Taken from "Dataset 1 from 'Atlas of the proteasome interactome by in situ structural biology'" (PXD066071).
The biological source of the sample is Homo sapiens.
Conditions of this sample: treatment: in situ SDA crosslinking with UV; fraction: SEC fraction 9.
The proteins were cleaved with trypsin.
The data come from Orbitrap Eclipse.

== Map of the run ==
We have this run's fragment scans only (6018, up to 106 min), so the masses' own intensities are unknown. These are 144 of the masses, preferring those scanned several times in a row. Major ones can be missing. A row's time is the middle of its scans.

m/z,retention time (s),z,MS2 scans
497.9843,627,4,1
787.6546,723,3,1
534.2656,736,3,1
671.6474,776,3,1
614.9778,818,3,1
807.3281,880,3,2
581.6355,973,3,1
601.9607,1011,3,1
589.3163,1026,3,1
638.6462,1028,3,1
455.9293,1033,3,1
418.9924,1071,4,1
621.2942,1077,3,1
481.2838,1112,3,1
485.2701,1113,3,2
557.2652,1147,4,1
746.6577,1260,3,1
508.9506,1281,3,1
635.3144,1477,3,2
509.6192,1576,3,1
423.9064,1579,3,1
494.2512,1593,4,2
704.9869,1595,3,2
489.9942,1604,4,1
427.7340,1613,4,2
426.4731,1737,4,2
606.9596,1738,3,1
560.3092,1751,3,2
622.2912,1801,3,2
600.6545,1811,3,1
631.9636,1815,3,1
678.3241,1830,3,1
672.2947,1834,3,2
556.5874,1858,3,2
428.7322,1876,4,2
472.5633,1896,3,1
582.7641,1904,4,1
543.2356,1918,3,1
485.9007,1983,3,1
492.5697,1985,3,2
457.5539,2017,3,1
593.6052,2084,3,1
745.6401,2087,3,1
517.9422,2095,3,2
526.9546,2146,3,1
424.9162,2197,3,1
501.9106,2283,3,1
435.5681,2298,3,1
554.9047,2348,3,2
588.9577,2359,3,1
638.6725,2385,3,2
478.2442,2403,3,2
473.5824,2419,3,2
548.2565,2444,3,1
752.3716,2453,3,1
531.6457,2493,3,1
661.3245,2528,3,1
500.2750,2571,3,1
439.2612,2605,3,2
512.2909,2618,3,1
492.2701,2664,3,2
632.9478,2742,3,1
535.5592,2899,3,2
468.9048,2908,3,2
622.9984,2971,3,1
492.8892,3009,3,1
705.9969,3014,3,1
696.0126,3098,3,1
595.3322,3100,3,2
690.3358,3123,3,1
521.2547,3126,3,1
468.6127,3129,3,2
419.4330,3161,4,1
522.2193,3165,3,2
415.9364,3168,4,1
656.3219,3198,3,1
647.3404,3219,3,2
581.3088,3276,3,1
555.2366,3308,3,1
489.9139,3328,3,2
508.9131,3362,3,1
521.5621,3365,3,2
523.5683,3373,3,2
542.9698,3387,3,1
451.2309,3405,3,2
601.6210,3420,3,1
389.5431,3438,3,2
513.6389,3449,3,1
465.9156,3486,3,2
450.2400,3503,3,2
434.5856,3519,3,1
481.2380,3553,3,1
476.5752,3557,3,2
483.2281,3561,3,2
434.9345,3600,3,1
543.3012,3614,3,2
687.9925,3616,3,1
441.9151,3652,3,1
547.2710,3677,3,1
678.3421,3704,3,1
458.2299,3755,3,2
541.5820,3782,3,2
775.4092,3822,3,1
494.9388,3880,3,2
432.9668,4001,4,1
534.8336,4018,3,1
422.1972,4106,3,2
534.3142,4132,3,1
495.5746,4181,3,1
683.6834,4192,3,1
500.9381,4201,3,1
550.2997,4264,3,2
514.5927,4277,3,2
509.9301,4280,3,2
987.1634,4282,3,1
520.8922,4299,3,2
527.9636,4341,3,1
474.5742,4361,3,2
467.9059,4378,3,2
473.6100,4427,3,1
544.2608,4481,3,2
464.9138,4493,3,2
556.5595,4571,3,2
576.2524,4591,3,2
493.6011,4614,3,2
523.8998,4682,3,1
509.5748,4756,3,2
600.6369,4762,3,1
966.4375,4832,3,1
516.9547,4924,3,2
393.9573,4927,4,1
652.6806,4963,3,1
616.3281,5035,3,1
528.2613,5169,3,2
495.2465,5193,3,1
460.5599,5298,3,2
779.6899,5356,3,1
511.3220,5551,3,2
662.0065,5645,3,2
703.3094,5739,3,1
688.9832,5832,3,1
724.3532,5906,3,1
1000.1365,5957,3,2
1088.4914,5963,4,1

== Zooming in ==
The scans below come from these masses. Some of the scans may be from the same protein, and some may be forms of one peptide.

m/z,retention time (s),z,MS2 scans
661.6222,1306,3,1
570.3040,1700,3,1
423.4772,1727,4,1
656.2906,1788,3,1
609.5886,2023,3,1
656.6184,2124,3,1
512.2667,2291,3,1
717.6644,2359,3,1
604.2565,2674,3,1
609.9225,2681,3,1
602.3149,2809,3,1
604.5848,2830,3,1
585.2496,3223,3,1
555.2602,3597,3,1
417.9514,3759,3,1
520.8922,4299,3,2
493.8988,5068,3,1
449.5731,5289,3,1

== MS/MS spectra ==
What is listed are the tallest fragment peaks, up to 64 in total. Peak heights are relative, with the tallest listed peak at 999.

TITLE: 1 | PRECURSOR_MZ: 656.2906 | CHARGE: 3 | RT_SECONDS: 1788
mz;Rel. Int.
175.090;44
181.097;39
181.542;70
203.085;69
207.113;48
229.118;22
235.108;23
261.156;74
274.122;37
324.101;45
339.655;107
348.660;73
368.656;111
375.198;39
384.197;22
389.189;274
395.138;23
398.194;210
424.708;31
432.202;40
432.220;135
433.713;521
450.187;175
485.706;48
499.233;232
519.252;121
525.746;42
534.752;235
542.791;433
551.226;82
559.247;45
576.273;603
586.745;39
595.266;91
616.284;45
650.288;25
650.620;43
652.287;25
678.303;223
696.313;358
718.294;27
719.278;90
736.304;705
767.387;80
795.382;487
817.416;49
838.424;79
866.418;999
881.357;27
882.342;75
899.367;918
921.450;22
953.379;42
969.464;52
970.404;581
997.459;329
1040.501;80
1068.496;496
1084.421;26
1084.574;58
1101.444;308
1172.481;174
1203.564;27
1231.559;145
Ions assigned:
| m/z | ion |
|---|---|
| 261.156 | y2 +NK |
| 375.198 | y3 +N |
| 432.220 | y4 +G |
| 519.252 | y5 +S |
| 576.273 | y6 +G |
| 736.304 | y7 +C[Carbamidomethyl] |
| 368.656 | y7(2+) |
| 899.367 | y8 +Y |
| 450.187 | y8(2+) |
| 970.404 | y9 +A |
| 485.706 | y9(2+) |
| 1101.444 | y10 +M |
| 551.226 | y10(2+) |
| 1172.481 | y11 +A |
| 586.745 | y11(2+) |
| 432.202 | b4 |
| 595.266 | b5 +Y |
| 696.313 | b6 +T |
| 348.660 | b6(2+) |
| 795.382 | b7 +V |
| 398.194 | b7(2+) |
| 866.418 | b8 +A |
| 433.713 | b8(2+) |
| 997.459 | b9 +M |
| 499.233 | b9(2+) |
| 1068.496 | b10 +A |
| 534.752 | b10(2+) |
| 1231.559 | b11 +Y |
| 616.284 | b11(2+) |
| 559.247 | y6-NH3 |
| 718.294 | y7-H2O |
| 719.278 | y7-NH3 |
| 881.357 | y8-H2O |
| 882.342 | y8-NH3 |
| 953.379 | y9-NH3 |
| 1084.421 | y10-NH3 |
| 678.303 | b6-H2O |
| 339.655 | b6-H2O(2+) |
| 389.189 | b7-H2O(2+) |
| 424.708 | b8-H2O(2+) |
| 525.746 | b10-H2O(2+) |
| 767.387 | a7 |
| 838.424 | a8 |
| 969.464 | a9 |
| 1040.501 | a10 |
| 1203.564 | a11 |
| 650.288 | parent-H2O(3+) |
| 650.620 | parent-NH3(3+) |
| 175.090 | int AM-CO |
| 203.085 | int AM |
| 207.113 | int AY-CO |
| 235.108 | int AY |
| 274.122 | int AMA |
| 324.101 | int YC[Carbamidomethyl] |
| 395.138 | int AYC[Carbamidomethyl] |
Proposed peptide: RSGMYTVAMAYC[Carbamidomethyl]GSGNNK (high, 99%)

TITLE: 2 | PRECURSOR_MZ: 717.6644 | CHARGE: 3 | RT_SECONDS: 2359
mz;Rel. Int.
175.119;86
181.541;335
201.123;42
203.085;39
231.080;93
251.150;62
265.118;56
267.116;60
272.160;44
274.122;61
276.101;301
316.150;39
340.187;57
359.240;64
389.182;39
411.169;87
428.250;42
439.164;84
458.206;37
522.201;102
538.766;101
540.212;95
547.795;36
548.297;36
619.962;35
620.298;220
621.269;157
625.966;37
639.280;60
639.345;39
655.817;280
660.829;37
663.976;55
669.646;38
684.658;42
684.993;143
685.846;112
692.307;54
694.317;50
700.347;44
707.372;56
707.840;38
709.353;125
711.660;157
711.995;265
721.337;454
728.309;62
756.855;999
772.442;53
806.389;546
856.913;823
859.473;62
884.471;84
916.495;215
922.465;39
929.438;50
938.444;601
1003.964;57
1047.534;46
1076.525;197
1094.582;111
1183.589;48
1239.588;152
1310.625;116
Ions assigned:
| m/z | ion |
|---|---|
| 175.119 | y1 +R |
| 359.240 | y3 +AI |
| 772.442 | y7 |
| 859.473 | y8 +S |
| 916.495 | y9 +G |
| 1076.525 | y10 +C[Carbamidomethyl] |
| 538.766 | y10(2+) |
| 1239.588 | y11 +Y |
| 620.298 | y11(2+) |
| 1310.625 | y12 +A |
| 655.817 | y12(2+) |
| 721.337 | y13(2+) +M |
| 756.855 | y14(2+) +A |
| 806.389 | y15(2+) +V |
| 856.913 | y16(2+) +T |
| 938.444 | y17(2+) +Y |
| 625.966 | y17(3+) |
| 1003.964 | y18(2+) +M |
| 669.646 | y18(3+) |
| 276.101 | b3 +SGM |
| 439.164 | b4 +Y |
| 540.212 | b5 +T |
| 639.280 | b6 +V |
| 929.438 | y17-H2O(2+) |
| 522.201 | b5-H2O |
| 621.269 | b6-H2O |
| 692.307 | b7-H2O |
| 411.169 | a4 |
| 711.660 | parent-H2O(3+) |
| 711.995 | parent-NH3(3+) |
| 201.123 | int TV |
| 203.085 | int AM |
| 265.118 | int YT |
| 272.160 | int TVA |
| 274.122 | int AMA |
Proposed peptide: SGMYTVAMAYC[Carbamidomethyl]GSGNNKAIR (high, 99%)

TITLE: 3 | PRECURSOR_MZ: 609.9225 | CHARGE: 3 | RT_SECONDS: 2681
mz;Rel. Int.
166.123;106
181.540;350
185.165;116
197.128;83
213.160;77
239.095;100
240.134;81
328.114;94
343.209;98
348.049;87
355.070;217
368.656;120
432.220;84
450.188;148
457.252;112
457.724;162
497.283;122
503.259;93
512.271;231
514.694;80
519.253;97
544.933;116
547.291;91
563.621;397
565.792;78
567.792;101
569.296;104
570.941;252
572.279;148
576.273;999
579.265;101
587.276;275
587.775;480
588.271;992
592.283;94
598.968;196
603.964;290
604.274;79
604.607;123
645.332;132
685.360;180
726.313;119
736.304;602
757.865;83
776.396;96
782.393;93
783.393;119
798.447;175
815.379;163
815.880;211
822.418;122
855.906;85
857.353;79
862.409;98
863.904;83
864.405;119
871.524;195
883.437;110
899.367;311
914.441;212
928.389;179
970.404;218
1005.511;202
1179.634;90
Ions assigned:
| m/z | ion |
|---|---|
| 432.220 | y4 |
| 519.253 | y5 +S |
| 576.273 | y6 +G |
| 736.304 | y7 +C[Carbamidomethyl] |
| 368.656 | y7(2+) |
| 899.367 | y8 +Y |
| 450.188 | y8(2+) |
| 970.404 | y9 +A |
| 726.313 | b7 |
| 857.353 | b8 +M |
| 928.389 | b9 +A |
Proposed peptide: SGM[Oxidation]YTVAMAYC[Carbamidomethyl]GSGNNK picked at isotope +1 (medium, 80%) / SGMYTVAM[Oxidation]AYC[Carbamidomethyl]GSGNNK picked at isotope +1 (very low, 10%)
The doubt is over which residue is modified.

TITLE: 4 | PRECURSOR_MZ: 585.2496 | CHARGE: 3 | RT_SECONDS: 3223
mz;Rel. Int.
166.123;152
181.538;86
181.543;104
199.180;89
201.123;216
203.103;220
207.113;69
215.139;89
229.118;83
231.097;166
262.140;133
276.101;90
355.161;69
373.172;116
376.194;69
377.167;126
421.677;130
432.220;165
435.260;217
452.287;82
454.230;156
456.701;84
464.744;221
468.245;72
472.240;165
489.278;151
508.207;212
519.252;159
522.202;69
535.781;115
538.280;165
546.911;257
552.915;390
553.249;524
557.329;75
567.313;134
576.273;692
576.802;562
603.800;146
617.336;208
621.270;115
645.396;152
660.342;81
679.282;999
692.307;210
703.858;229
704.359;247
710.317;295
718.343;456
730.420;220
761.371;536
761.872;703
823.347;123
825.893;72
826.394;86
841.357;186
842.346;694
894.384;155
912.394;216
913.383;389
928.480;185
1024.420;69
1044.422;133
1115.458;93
Against scan 1, the neutral mass is about 213.12 Da lighter. The peaks in common include scan 1's y4, y5 and y6.
Ions assigned:
| m/z | ion |
|---|---|
| 432.220 | y4 |
| 519.252 | y5 +S |
| 576.273 | y6 +G |
| 679.282 | y7 +C |
| 842.346 | y8 +Y |
| 421.677 | y8(2+) |
| 913.383 | y9 +A |
| 1044.422 | y10 +M |
| 1115.458 | y11 +A |
| 276.101 | b3 +SGM |
| 710.317 | b7 |
| 841.357 | b8 +M |
| 912.394 | b9 +A |
| 522.202 | b5-H2O |
| 621.270 | b6-H2O |
| 692.307 | b7-H2O |
| 823.347 | b8-H2O |
| 894.384 | b9-H2O |
Proposed peptide: SGMYTVAMAYCGSGNNK (high, 99%)

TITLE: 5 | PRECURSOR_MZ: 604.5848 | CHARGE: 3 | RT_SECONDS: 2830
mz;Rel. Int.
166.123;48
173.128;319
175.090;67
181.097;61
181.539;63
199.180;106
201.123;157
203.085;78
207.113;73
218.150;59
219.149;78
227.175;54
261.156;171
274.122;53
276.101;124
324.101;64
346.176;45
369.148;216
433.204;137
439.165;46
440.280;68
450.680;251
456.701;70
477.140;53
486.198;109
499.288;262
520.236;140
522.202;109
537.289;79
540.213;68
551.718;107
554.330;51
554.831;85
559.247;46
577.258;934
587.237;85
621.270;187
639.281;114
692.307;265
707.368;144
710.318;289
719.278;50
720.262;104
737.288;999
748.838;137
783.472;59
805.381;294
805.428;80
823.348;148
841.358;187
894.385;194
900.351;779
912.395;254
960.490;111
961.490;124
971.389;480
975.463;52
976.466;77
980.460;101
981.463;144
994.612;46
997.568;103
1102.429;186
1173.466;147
Compared with scan 4, the neutral mass is about 58.01 Da heavier. Shared peaks include that scan's b3, b7, b8 and b9. Shifted by that mass, divided by the ion's charge: that scan's y5 to 577.258 (y6 here), y7 to 737.288, y8 to 900.351, y8(2+) to 450.680, y9 to 971.389.
Ions assigned:
| m/z | ion |
|---|---|
| 261.156 | y2 +NK |
| 433.204 | y4 +GN[Deamidated] |
| 520.236 | y5 +S |
| 577.258 | y6 +G |
| 737.288 | y7 +C[Carbamidomethyl] |
| 369.148 | y7(2+) |
| 900.351 | y8 +Y |
| 450.680 | y8(2+) |
| 971.389 | y9 +A |
| 486.198 | y9(2+) |
| 1102.429 | y10 +M |
| 551.718 | y10(2+) |
| 1173.466 | y11 +A |
| 587.237 | y11(2+) |
| 276.101 | b3 +SGM |
| 439.165 | b4 +Y |
| 540.213 | b5 +T |
| 639.281 | b6 +V |
| 710.318 | b7 +A |
| 841.358 | b8 +M |
| 912.395 | b9 +A |
| 559.247 | y6-H2O |
| 719.278 | y7-H2O |
| 720.262 | y7-NH3 |
| 522.202 | b5-H2O |
| 621.270 | b6-H2O |
| 692.307 | b7-H2O |
| 823.348 | b8-H2O |
| 894.385 | b9-H2O |
| 173.128 | int TV-CO |
| 175.090 | int AM-CO |
| 201.123 | int TV |
| 203.085 | int AM |
| 274.122 | int AMA |
| 324.101 | int YC[Carbamidomethyl] |
Proposed peptide: SGMYTVAMAYC[Carbamidomethyl]GSGN[Deamidated]NK (fairly high, 90%) / SGMYTVAMAYC[Carbamidomethyl]GSGNN[Deamidated]K (very low, 10%)
The doubt is over which residue is modified.

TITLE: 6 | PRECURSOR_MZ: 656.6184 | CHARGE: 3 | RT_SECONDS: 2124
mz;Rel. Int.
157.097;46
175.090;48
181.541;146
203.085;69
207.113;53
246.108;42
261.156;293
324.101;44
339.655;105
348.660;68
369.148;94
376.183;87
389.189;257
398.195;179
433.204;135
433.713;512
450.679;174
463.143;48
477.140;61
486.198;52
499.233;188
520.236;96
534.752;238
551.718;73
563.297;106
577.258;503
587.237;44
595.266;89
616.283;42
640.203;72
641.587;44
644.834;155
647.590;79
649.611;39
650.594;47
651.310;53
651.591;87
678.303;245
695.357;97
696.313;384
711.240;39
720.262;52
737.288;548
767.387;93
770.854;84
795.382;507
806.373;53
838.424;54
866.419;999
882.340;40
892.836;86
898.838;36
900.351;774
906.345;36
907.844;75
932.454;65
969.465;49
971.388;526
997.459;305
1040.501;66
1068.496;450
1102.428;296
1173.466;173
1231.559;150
Compared with scan 1, the neutral mass is about 0.98 Da heavier. Shared peaks include that scan's b8(2+), b9, b9(2+), b10, b10(2+), b11, b11(2+) and y2. Moved by the same mass: scan 1's y3 to 376.183, y4 to 433.204, y5 to 520.236, y6 to 577.258, y7 to 737.288.
Ions assigned:
| m/z | ion |
|---|---|
| 261.156 | y2 +NK |
| 376.183 | y3 +N[Deamidated] |
| 433.204 | y4 +G |
| 520.236 | y5 +S |
| 577.258 | y6 +G |
| 737.288 | y7 +C[Carbamidomethyl] |
| 369.148 | y7(2+) |
| 900.351 | y8 +Y |
| 450.679 | y8(2+) |
| 971.388 | y9 +A |
| 486.198 | y9(2+) |
| 1102.428 | y10 +M |
| 551.718 | y10(2+) |
| 1173.466 | y11 +A |
| 587.237 | y11(2+) |
| 595.266 | b5 |
| 696.313 | b6 +T |
| 348.660 | b6(2+) |
| 795.382 | b7 +V |
| 398.195 | b7(2+) |
| 866.419 | b8 +A |
| 433.713 | b8(2+) |
| 997.459 | b9 +M |
| 499.233 | b9(2+) |
| 1068.496 | b10 +A |
| 534.752 | b10(2+) |
| 1231.559 | b11 +Y |
| 616.283 | b11(2+) |
| 720.262 | y7-NH3 |
| 882.340 | y8-H2O |
| 678.303 | b6-H2O |
| 339.655 | b6-H2O(2+) |
| 389.189 | b7-H2O(2+) |
| 767.387 | a7 |
| 838.424 | a8 |
| 969.465 | a9 |
| 1040.501 | a10 |
| 175.090 | int AM-CO |
| 203.085 | int AM |
| 324.101 | int YC[Carbamidomethyl] |
Proposed peptide: RSGMYTVAMAYC[Carbamidomethyl]GSGN[Deamidated]NK (fairly high, 90%) / RSGMYTVAMAYC[Carbamidomethyl]GSGNN[Deamidated]K (very low, 5%)
The doubt is over which residue is modified.

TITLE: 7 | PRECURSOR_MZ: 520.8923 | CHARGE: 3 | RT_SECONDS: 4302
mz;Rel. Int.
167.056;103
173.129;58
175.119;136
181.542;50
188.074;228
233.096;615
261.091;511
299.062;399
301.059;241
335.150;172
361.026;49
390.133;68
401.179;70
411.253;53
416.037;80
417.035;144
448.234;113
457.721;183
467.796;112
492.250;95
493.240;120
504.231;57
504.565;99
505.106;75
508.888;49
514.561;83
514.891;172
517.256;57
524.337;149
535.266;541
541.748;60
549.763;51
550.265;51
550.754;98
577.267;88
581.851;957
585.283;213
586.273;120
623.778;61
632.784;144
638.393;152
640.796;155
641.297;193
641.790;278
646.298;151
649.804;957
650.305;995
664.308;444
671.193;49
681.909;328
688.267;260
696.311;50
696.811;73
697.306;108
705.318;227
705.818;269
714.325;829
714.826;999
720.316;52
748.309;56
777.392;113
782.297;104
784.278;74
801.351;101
Ions assigned:
| m/z | ion |
|---|---|
| 175.119 | y1 +R |
| 335.150 | y2 +C[Carbamidomethyl] |
| 448.234 | y3 +L |
| 535.266 | y4 +S |
| 664.308 | y5 +E |
| 777.392 | y6 +I |
| 550.754 | y9(2+) +D[Cation:Al]AL |
| 586.273 | y10(2+) +A |
| 261.091 | b2 +ME |
| 390.133 | b3 +E |
| 671.193 | b6 +AD[Cation:Al]A |
| 784.278 | b7 +L |
| 517.256 | y4-H2O |
| 646.298 | y5-H2O |
| 541.748 | y9-H2O(2+) |
| 577.267 | y10-H2O(2+) |
| 641.790 | y11-H2O(2+) |
| 233.096 | a2 |
| 514.891 | parent-H2O(3+) |
Proposed peptide: MEEADALIESLC[Carbamidomethyl]R with an aluminium ion in place of three protons (+23.958 Da); the site is not settled (fairly high, 90%)

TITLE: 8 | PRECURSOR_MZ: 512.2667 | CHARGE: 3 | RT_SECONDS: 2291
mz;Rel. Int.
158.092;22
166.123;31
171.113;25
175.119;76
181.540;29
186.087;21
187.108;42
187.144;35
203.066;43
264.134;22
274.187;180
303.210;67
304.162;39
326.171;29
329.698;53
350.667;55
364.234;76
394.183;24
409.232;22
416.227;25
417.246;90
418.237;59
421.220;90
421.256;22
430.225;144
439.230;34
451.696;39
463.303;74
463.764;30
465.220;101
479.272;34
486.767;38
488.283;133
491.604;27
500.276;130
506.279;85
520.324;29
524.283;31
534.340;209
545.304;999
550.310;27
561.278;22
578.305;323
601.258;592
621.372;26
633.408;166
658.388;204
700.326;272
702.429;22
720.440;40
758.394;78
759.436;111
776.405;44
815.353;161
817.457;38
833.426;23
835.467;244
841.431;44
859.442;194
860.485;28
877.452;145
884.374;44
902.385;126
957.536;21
Ions assigned:
| m/z | ion |
|---|---|
| 175.119 | y1 +R |
| 274.187 | y2 +V |
| 601.258 | y5 +N[Ammonia-loss]DD |
| 700.326 | y6 +V |
| 350.667 | y6(2+) |
| 815.353 | y7 +D |
| 902.385 | y8 +S |
| 451.696 | y8(2+) |
| 364.234 | b3 +LLH |
| 463.303 | b4 +V |
| 534.340 | b5 +A |
| 633.408 | b6 +V |
| 720.440 | b7 +S |
| 835.467 | b8 +D |
| 418.237 | b8(2+) |
| 158.092 | y1-NH3 |
| 884.374 | y8-H2O |
| 702.429 | b7-H2O |
| 817.457 | b8-H2O |
| 409.232 | b8-H2O(2+) |
| 421.256 | int LHVA |
Proposed peptide: LLHVAVSDVN[Ammonia-loss]DDVR (medium, 70%)

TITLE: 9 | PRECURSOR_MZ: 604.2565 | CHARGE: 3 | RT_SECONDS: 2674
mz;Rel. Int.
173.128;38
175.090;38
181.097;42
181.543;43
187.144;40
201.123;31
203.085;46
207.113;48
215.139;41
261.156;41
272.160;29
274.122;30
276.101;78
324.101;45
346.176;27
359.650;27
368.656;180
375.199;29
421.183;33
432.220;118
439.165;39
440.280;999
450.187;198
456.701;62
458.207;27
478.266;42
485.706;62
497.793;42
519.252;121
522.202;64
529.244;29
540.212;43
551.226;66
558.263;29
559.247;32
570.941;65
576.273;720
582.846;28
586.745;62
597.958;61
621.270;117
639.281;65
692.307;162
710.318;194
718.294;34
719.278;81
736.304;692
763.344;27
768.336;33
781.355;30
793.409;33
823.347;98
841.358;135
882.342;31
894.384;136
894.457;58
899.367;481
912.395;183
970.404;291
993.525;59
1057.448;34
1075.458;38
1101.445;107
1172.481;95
Compared with scan 4, this peptide measures about 57.02 Da heavier. Shared peaks include scan 4's b3, b7, b8, b9, y4, y5 and y6. Shifted by that mass, divided by the ion's charge: that scan's y7 to 736.304, y8 to 899.367, y8(2+) to 450.187, y9 to 970.404, y10 to 1101.445.
Ions assigned:
| m/z | ion |
|---|---|
| 261.156 | y2 +NK |
| 375.199 | y3 +N |
| 432.220 | y4 +G |
| 519.252 | y5 +S |
| 576.273 | y6 +G |
| 736.304 | y7 +C[Carbamidomethyl] |
| 368.656 | y7(2+) |
| 899.367 | y8 +Y |
| 450.187 | y8(2+) |
| 970.404 | y9 +A |
| 485.706 | y9(2+) |
| 1101.445 | y10 +M |
| 551.226 | y10(2+) |
| 1172.481 | y11 +A |
| 586.745 | y11(2+) |
| 768.336 | y14(2+) +YTV |
| 276.101 | b3 +SGM |
| 439.165 | b4 +Y |
| 540.212 | b5 +T |
| 639.281 | b6 +V |
| 710.318 | b7 +A |
| 841.358 | b8 +M |
| 912.395 | b9 +A |
| 1075.458 | b10 +Y |
| 558.263 | y6-H2O |
| 559.247 | y6-NH3 |
| 718.294 | y7-H2O |
| 719.278 | y7-NH3 |
| 359.650 | y7-H2O(2+) |
| 882.342 | y8-NH3 |
| 522.202 | b5-H2O |
| 621.270 | b6-H2O |
| 692.307 | b7-H2O |
| 823.347 | b8-H2O |
| 894.384 | b9-H2O |
| 1057.448 | b10-H2O |
| 173.128 | int TV-CO |
| 175.090 | int AM-CO |
| 201.123 | int TV |
| 203.085 | int AM |
| 272.160 | int TVA |
| 274.122 | int AMA |
| 324.101 | int YC[Carbamidomethyl] |
Proposed peptide: SGMYTVAMAYC[Carbamidomethyl]GSGNNK (high, 99%)

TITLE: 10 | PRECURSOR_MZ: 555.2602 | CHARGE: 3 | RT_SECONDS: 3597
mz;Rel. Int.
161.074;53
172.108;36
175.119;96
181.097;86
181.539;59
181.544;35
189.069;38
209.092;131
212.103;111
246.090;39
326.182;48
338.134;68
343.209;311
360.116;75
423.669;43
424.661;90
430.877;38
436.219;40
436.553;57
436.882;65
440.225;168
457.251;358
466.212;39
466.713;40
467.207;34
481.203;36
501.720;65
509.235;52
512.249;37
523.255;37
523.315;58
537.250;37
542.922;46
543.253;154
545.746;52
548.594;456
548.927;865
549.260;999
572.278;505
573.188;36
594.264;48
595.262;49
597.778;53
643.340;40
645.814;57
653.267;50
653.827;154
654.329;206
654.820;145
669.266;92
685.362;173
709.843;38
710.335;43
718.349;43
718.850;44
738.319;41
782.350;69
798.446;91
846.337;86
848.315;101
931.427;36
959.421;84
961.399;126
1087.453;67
Ions assigned:
| m/z | ion |
|---|---|
| 175.119 | y1 +R |
| 343.209 | y3 +PA |
| 172.108 | y3(2+) |
| 457.251 | y4 +N |
| 572.278 | y5 +D |
| 685.362 | y6 +L |
| 798.446 | y7 +L |
| 512.249 | y13(3+) |
| 326.182 | y3-NH3 |
| 440.225 | y4-NH3 |
| 710.335 | y12-H2O(2+) |
| 209.092 | b2-H2O |
| 573.188 | b5-H2O |
| 848.315 | b7-H2O |
| 961.399 | b8-H2O |
| 549.260 | parent-H2O(3+) |
| 212.103 | int PN |
Proposed peptide: EPEPNFQLLDNPAR + an aluminium ion in place of three protons (+23.958 Da) (site open) (low, 40%)

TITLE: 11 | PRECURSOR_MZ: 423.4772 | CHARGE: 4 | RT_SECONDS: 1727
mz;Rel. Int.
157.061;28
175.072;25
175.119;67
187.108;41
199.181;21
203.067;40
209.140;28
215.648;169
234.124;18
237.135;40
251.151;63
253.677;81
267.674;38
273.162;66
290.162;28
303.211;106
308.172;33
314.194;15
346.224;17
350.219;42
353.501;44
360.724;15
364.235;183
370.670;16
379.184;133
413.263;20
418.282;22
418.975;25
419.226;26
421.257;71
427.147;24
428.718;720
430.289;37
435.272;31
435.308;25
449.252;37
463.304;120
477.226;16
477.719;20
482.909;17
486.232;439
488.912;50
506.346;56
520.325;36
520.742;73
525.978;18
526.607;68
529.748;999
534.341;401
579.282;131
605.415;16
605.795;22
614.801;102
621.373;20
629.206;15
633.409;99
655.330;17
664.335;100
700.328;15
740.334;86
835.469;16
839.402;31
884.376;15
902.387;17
Ions assigned:
| m/z | ion |
|---|---|
| 175.119 | y1 +R |
| 430.289 | y3 +VR |
| 215.648 | y3(2+) |
| 273.162 | y4(2+) +D |
| 379.184 | y6(2+) +N[Ammonia-loss]D |
| 428.718 | y7(2+) +V |
| 486.232 | y8(2+) +D |
| 529.748 | y9(2+) +S |
| 353.501 | y9(3+) |
| 579.282 | y10(2+) +V |
| 614.801 | y11(2+) +A |
| 664.335 | y12(2+) +V |
| 488.912 | y13(3+) +H |
| 526.607 | y14(3+) +L |
| 364.235 | b3 +LLH |
| 463.304 | b4 +V |
| 534.341 | b5 +A |
| 267.674 | b5(2+) |
| 633.409 | b6 +V |
| 360.724 | b7(2+) +S |
| 835.469 | b8 +D |
| 314.194 | y2-NH3 |
| 413.263 | y3-NH3 |
| 740.334 | y6-NH3 |
| 370.670 | y6-NH3(2+) |
| 839.402 | y7-NH3 |
| 477.226 | y8-H2O(2+) |
| 477.719 | y8-NH3(2+) |
| 520.742 | y9-H2O(2+) |
| 605.795 | y11-H2O(2+) |
| 655.330 | y12-H2O(2+) |
| 346.224 | b3-H2O |
| 199.181 | a2 |
| 435.308 | a4 |
| 506.346 | a5 |
| 605.415 | a6 |
| 418.975 | parent-H2O(4+) |
| 419.226 | parent-NH3(4+) |
| 175.072 | int SD-CO |
| 187.108 | int VS |
| 203.067 | int SD |
| 209.140 | int HV-CO |
| 237.135 | int HV |
| 251.151 | int LH |
| 308.172 | int HVA |
| 350.219 | int LHV |
| 421.257 | int LHVA |
| 427.147 | int DVN[Ammonia-loss]D |
Proposed peptide: LLHVAVSDVN[Ammonia-loss]DDVRR (medium, 75%)

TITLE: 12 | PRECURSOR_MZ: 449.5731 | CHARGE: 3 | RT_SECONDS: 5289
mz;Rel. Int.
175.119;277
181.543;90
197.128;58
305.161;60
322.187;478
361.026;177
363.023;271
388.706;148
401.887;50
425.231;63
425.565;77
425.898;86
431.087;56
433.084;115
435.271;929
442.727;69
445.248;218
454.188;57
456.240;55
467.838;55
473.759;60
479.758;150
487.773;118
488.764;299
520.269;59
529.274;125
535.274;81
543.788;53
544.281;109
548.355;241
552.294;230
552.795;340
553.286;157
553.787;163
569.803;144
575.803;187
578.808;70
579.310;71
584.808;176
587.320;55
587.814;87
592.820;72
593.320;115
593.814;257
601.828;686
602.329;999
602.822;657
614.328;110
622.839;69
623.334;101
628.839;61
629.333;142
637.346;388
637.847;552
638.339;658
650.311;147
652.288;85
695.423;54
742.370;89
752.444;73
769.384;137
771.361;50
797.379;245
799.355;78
Ions assigned: none made
Proposed peptide: none found

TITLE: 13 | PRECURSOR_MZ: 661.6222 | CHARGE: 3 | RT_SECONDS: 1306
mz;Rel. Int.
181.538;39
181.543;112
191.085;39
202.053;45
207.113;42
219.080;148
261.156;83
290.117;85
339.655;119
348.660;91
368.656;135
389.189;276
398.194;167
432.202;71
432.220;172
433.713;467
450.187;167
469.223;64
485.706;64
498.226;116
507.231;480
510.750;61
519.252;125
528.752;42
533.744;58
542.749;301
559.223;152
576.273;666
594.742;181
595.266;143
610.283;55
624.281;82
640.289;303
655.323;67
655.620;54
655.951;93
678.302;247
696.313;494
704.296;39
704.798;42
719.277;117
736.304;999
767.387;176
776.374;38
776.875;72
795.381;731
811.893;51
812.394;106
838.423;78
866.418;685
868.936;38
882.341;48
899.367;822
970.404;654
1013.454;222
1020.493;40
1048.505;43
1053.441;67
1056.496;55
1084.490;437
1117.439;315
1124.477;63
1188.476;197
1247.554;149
Compared with scan 1, this peptide measures about 15.99 Da heavier. Shared peaks include scan 1's y5, y6, y7, y7(2+), y8, y8(2+), y9 and y9(2+). Moved by the same mass, divided by the ion's charge: that scan's b9 to 1013.454, b9(2+) to 507.231, b10 to 1084.490, b10(2+) to 542.749, b11 to 1247.554.
Ions assigned:
| m/z | ion |
|---|---|
| 261.156 | y2 +NK |
| 432.220 | y4 +GN |
| 519.252 | y5 +S |
| 576.273 | y6 +G |
| 736.304 | y7 +C[Carbamidomethyl] |
| 368.656 | y7(2+) |
| 899.367 | y8 +Y |
| 450.187 | y8(2+) |
| 970.404 | y9 +A |
| 485.706 | y9(2+) |
| 1117.439 | y10 +M[Oxidation] |
| 559.223 | y10(2+) |
| 1188.476 | y11 +A |
| 594.742 | y11(2+) |
| 432.202 | b4 |
| 595.266 | b5 +Y |
| 696.313 | b6 +T |
| 348.660 | b6(2+) |
| 795.381 | b7 +V |
| 398.194 | b7(2+) |
| 866.418 | b8 +A |
| 433.713 | b8(2+) |
| 1013.454 | b9 +M[Oxidation] |
| 507.231 | b9(2+) |
| 1084.490 | b10 +A |
| 542.749 | b10(2+) |
| 1247.554 | b11 +Y |
| 624.281 | b11(2+) |
| 704.296 | b12(2+) +C[Carbamidomethyl] |
| 719.277 | y7-NH3 |
| 882.341 | y8-NH3 |
| 1053.441 | y10-CH4SO |
| 1124.477 | y11-CH4SO |
| 678.302 | b6-H2O |
| 339.655 | b6-H2O(2+) |
| 389.189 | b7-H2O(2+) |
| 498.226 | b9-H2O(2+) |
| 1020.493 | b10-CH4SO |
| 533.744 | b10-H2O(2+) |
| 767.387 | a7 |
| 838.423 | a8 |
| 1056.496 | a10 |
| 640.289 | parent-CH4SO(3+) |
| 655.620 | parent-H2O(3+) |
| 655.951 | parent-NH3(3+) |
| 191.085 | int AM[Oxidation]-CO |
| 219.080 | int AM[Oxidation] |
| 290.117 | int AM[Oxidation]A |
| 704.798 | b12(2+) isotope |
Proposed peptide: RSGMYTVAM[Oxidation]AYC[Carbamidomethyl]GSGNNK (high, 99%)

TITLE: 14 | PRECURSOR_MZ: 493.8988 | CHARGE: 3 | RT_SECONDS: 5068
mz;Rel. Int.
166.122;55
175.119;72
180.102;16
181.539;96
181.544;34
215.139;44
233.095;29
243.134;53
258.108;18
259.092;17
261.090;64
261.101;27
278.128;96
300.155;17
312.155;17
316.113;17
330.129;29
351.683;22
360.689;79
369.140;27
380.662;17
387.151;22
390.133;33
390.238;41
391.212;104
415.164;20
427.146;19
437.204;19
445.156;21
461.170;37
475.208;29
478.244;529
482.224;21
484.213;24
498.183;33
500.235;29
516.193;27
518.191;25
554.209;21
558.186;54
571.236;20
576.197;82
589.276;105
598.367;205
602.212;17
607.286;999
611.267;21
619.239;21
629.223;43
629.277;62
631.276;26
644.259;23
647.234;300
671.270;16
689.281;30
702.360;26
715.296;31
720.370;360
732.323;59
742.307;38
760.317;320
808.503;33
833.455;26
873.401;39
Against scan 7, the neutral mass is about 80.98 Da lighter. Recurring here: that scan's b2, b3 and y1.
Ions assigned:
| m/z | ion |
|---|---|
| 175.119 | y1 +R |
| 278.128 | y2 +C |
| 391.212 | y3 +L |
| 478.244 | y4 +S |
| 607.286 | y5 +E |
| 720.370 | y6 +I |
| 360.689 | y6(2+) |
| 833.455 | y7 +L |
| 261.090 | b2 +ME |
| 390.133 | b3 +E |
| 461.170 | b4 +A |
| 576.197 | b5 +D |
| 647.234 | b6 +A |
| 760.317 | b7 +L |
| 873.401 | b8 +I |
| 261.101 | y2-NH3 |
| 589.276 | y5-H2O |
| 702.360 | y6-H2O |
| 351.683 | y6-H2O(2+) |
| 558.186 | b5-H2O |
| 629.223 | b6-H2O |
| 742.307 | b7-H2O |
| 233.095 | a2 |
| 619.239 | a6 |
| 732.323 | a7 |
| 215.139 | int IE-CO |
| 243.134 | int IE |
| 258.108 | int ADA |
| 259.092 | int EE |
| 300.155 | int DAL |
| 316.113 | int EAD |
| 330.129 | int EEA |
| 387.151 | int EADA |
| 445.156 | int EEAD |
Proposed peptide: MEEADALIESLCR (high, 99%)

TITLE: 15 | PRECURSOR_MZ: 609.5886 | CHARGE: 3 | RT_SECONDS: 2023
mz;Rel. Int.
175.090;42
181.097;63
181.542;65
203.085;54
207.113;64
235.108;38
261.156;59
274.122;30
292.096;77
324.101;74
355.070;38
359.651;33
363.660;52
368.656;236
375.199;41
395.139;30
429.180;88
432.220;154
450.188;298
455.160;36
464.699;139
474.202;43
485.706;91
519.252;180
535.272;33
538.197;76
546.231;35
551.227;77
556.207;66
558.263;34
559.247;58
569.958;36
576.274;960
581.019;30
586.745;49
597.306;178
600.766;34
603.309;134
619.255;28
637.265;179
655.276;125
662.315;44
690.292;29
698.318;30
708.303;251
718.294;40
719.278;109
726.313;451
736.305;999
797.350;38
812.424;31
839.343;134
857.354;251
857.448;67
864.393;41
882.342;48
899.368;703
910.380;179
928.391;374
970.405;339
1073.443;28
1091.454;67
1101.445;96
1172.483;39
Compared with scan 9, the neutral mass is about 16.00 Da heavier. The peaks in common include scan 9's y8, y8(2+), y9, y9(2+), y10, y10(2+), y11 and y11(2+). Shifted by that mass: that scan's b3 to 292.096, b4 to 455.160, b5 to 556.207, b6 to 655.276, b7 to 726.313.
Ions assigned:
| m/z | ion |
|---|---|
| 261.156 | y2 +NK |
| 375.199 | y3 +N |
| 432.220 | y4 +G |
| 519.252 | y5 +S |
| 576.274 | y6 +G |
| 736.305 | y7 +C[Carbamidomethyl] |
| 368.656 | y7(2+) |
| 899.368 | y8 +Y |
| 450.188 | y8(2+) |
| 970.405 | y9 +A |
| 485.706 | y9(2+) |
| 1101.445 | y10 +M |
| 551.227 | y10(2+) |
| 1172.483 | y11 +A |
| 586.745 | y11(2+) |
| 292.096 | b3 +SGM[Oxidation] |
| 455.160 | b4 +Y |
| 556.207 | b5 +T |
| 655.276 | b6 +V |
| 726.313 | b7 +A |
| 857.354 | b8 +M |
| 928.391 | b9 +A |
| 1091.454 | b10 +Y |
| 558.263 | y6-H2O |
| 559.247 | y6-NH3 |
| 718.294 | y7-H2O |
| 719.278 | y7-NH3 |
| 359.651 | y7-H2O(2+) |
| 882.342 | y8-NH3 |
| 538.197 | b5-H2O |
| 637.265 | b6-H2O |
| 662.315 | b7-CH4SO |
| 708.303 | b7-H2O |
| 839.343 | b8-H2O |
| 864.393 | b9-CH4SO |
| 910.380 | b9-H2O |
| 1073.443 | b10-H2O |
| 698.318 | a7 |
| 175.090 | int AM-CO |
| 203.085 | int AM |
| 207.113 | int AY-CO |
| 235.108 | int AY |
| 274.122 | int AMA |
| 324.101 | int YC[Carbamidomethyl] |
| 395.139 | int AYC[Carbamidomethyl] |
Proposed peptide: SGM[Oxidation]YTVAMAYC[Carbamidomethyl]GSGNNK (high, 99%)

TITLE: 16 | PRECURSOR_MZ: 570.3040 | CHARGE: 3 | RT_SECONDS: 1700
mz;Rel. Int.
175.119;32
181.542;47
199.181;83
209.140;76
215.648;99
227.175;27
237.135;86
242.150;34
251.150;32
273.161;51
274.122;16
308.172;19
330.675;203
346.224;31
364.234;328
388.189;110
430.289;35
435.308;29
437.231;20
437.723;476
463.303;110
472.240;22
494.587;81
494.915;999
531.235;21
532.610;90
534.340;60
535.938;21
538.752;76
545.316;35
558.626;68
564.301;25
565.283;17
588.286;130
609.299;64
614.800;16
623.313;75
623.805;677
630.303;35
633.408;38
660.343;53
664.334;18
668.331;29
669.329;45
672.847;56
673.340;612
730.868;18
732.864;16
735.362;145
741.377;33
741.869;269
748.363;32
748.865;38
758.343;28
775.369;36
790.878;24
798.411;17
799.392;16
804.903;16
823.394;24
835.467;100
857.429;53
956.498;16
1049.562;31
Ions assigned:
| m/z | ion |
|---|---|
| 175.119 | y1 +R |
| 430.289 | y3 +VR |
| 215.648 | y3(2+) |
| 545.316 | y4 +D |
| 273.161 | y4(2+) |
| 660.343 | y5 +D |
| 330.675 | y5(2+) |
| 775.369 | y6 +N[Deamidated] |
| 388.189 | y6(2+) |
| 437.723 | y7(2+) +V |
| 538.752 | y9(2+) +SD |
| 588.286 | y10(2+) +V |
| 623.805 | y11(2+) +A |
| 673.340 | y12(2+) +V |
| 741.869 | y13(2+) +H |
| 494.915 | y13(3+) |
| 798.411 | y14(2+) +L |
| 532.610 | y14(3+) |
| 227.175 | b2 +LL |
| 364.234 | b3 +H |
| 463.303 | b4 +V |
| 534.340 | b5 +A |
| 633.408 | b6 +V |
| 835.467 | b8 +SD |
| 1049.562 | b10 +VN[Deamidated] |
| 758.343 | y6-NH3 |
| 614.800 | y11-H2O(2+) |
| 664.334 | y12-H2O(2+) |
| 732.864 | y13-H2O(2+) |
| 346.224 | b3-H2O |
| 199.181 | a2 |
| 435.308 | a4 |
| 564.301 | parent-H2O(3+) |
| 209.140 | int HV-CO |
| 237.135 | int HV |
| 251.150 | int LH |
| 308.172 | int HVA |
Proposed peptide: LLHVAVSDVN[Deamidated]DDVRR (high, 99%)

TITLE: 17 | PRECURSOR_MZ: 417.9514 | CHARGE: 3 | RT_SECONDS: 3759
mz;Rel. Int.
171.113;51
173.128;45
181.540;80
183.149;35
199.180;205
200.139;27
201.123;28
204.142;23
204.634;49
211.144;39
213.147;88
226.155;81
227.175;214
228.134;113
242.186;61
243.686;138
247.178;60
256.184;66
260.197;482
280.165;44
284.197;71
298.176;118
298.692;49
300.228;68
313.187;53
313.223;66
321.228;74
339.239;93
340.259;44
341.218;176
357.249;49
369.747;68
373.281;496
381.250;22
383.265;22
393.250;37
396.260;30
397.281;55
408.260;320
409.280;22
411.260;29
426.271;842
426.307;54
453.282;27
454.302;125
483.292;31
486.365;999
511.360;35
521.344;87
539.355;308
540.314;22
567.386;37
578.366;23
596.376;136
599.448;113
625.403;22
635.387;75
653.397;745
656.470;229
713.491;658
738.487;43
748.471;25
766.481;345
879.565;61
Ions assigned:
| m/z | ion |
|---|---|
| 260.197 | y2 +LK |
| 373.281 | y3 +I |
| 486.365 | y4 +I |
| 243.686 | y4(2+) |
| 599.448 | y5 +I |
| 300.228 | y5(2+) |
| 656.470 | y6 +G |
| 713.491 | y7 +G |
| 357.249 | y7(2+) |
| 226.155 | b2 +KP |
| 339.239 | b3 +L |
| 426.271 | b4 +S |
| 539.355 | b5 +I |
| 596.376 | b6 +G |
| 298.692 | b6(2+) |
| 653.397 | b7 +G |
| 766.481 | b8 +I |
| 879.565 | b9 +I |
| 242.186 | y2-H2O |
| 321.228 | b3-H2O |
| 408.260 | b4-H2O |
| 204.634 | b4-H2O(2+) |
| 521.344 | b5-H2O |
| 578.366 | b6-H2O |
| 635.387 | b7-H2O |
| 748.471 | b8-H2O |
| 511.360 | a5 |
| 625.403 | a7 |
| 738.487 | a8 |
| 171.113 | int IG |
| 173.128 | int LS-CO |
| 183.149 | int PL-CO |
| 199.180 | int II-CO |
| 201.123 | int LS |
| 211.144 | int PL |
| 227.175 | int II |
| 228.134 | int IGG |
| 280.165 | int PLS-H2O |
| 284.197 | int GII |
| 298.176 | int PLS |
| 340.259 | int III |
| 341.218 | int IGGI |
| 397.281 | int GIII |
| 411.260 | int PLSI |
Proposed peptide: KPLSIGGIIILK (high, 99%)

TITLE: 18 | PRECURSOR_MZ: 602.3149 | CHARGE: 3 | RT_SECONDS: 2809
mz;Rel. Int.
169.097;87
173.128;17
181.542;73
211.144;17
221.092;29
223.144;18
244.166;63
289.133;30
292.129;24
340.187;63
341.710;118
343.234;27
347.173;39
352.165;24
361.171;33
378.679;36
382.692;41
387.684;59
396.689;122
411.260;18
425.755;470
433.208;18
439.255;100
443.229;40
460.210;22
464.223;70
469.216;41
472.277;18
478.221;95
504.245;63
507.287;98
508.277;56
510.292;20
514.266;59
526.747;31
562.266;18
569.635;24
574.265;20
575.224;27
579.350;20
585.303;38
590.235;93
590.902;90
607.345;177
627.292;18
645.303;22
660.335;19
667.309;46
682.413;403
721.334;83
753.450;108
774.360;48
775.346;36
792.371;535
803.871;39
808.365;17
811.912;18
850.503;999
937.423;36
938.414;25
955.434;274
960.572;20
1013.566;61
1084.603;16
Ions assigned:
| m/z | ion |
|---|---|
| 244.166 | y2 +PK |
| 343.234 | y3 +V |
| 472.277 | y4 +E |
| 682.413 | y6 +PL |
| 341.710 | y6(2+) |
| 753.450 | y7 +A |
| 850.503 | y8 +P |
| 425.755 | y8(2+) |
| 1013.566 | y9 +Y |
| 507.287 | y9(2+) |
| 1084.603 | y10 +A |
| 289.133 | b2 +C[Carbamidomethyl]K |
| 574.265 | b5 +PST |
| 721.334 | b6 +F |
| 361.171 | b6(2+) |
| 792.371 | b7 +A |
| 396.689 | b7(2+) |
| 955.434 | b8 +Y |
| 478.221 | b8(2+) |
| 526.747 | b9(2+) +P |
| 562.266 | b10(2+) +A |
| 352.165 | b6-H2O(2+) |
| 774.360 | b7-H2O |
| 775.346 | b7-NH3 |
| 387.684 | b7-H2O(2+) |
| 937.423 | b8-H2O |
| 938.414 | b8-NH3 |
| 469.216 | b8-H2O(2+) |
| 169.097 | int PA |
| 211.144 | int PL |
| 340.187 | int PLE |
| 433.208 | int PSTF |
| 439.255 | int PLEV |
| 504.245 | int PSTFA |
| 508.277 | int PAPLE |
| 607.345 | int PAPLEV |
| 667.309 | int PSTFAY |
Proposed peptide: C[Carbamidomethyl]KPSTFAYPAPLEVPK (high, 99%)

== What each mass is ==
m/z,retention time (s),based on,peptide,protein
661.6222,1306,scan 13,RSGMYTVAM[Oxidation]AYC[Carbamidomethyl]GSGNNK,PSMD1
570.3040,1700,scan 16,LLHVAVSDVN[Deamidated]DDVRR,PSMD1
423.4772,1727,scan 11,LLHVAVSDVN[Ammonia-loss]DDVRR (uncertain),"PSMD1, if the peptide is right"
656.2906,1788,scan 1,RSGMYTVAMAYC[Carbamidomethyl]GSGNNK,PSMD1
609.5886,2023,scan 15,SGM[Oxidation]YTVAMAYC[Carbamidomethyl]GSGNNK,PSMD1
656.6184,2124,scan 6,RSGMYTVAMAYC[Carbamidomethyl]GSGN[Deamidated]NK (site uncertain),PSMD1
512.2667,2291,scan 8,LLHVAVSDVN[Ammonia-loss]DDVR (uncertain),"PSMD1, if the peptide is right"
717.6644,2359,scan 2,SGMYTVAMAYC[Carbamidomethyl]GSGNNKAIR,PSMD1
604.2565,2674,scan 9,SGMYTVAMAYC[Carbamidomethyl]GSGNNK,PSMD1
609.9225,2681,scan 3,SGM[Oxidation]YTVAMAYC[Carbamidomethyl]GSGNNK picked at isotope +1 (site uncertain),PSMD1
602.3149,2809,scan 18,C[Carbamidomethyl]KPSTFAYPAPLEVPK,PSMD1
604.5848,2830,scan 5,SGMYTVAMAYC[Carbamidomethyl]GSGN[Deamidated]NK (site uncertain),PSMD1
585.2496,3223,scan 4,SGMYTVAMAYCGSGNNK,PSMD1
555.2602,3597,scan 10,EPEPNFQLLDNPAR + an aluminium ion in place of three protons (+23.958 Da) (site open) (only a guess),"PSMD1, if the peptide is right"
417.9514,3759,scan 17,KPLSIGGIIILK,PSMD1
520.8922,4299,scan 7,"MEEADALIESLC[Carbamidomethyl]R plus an aluminium ion in place of three protons (+23.958 Da), site not determined",PSMD1
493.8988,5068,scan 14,MEEADALIESLCR,PSMD1
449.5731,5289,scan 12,unassigned,-

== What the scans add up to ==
- Scans 1, 2, 3, 4, 5, 6, 7, 9, 13, 14, 15, 16, 17 and 18: 7 peptides of 26S proteasome non-ATPase regulatory subunit 1 (PSMD1, Q99460). These scans cover residues 560-572, 580-600, 602-616, 806-821 and 904-915 of its 953 residues. Scans 8, 10 and 11 may belong here too.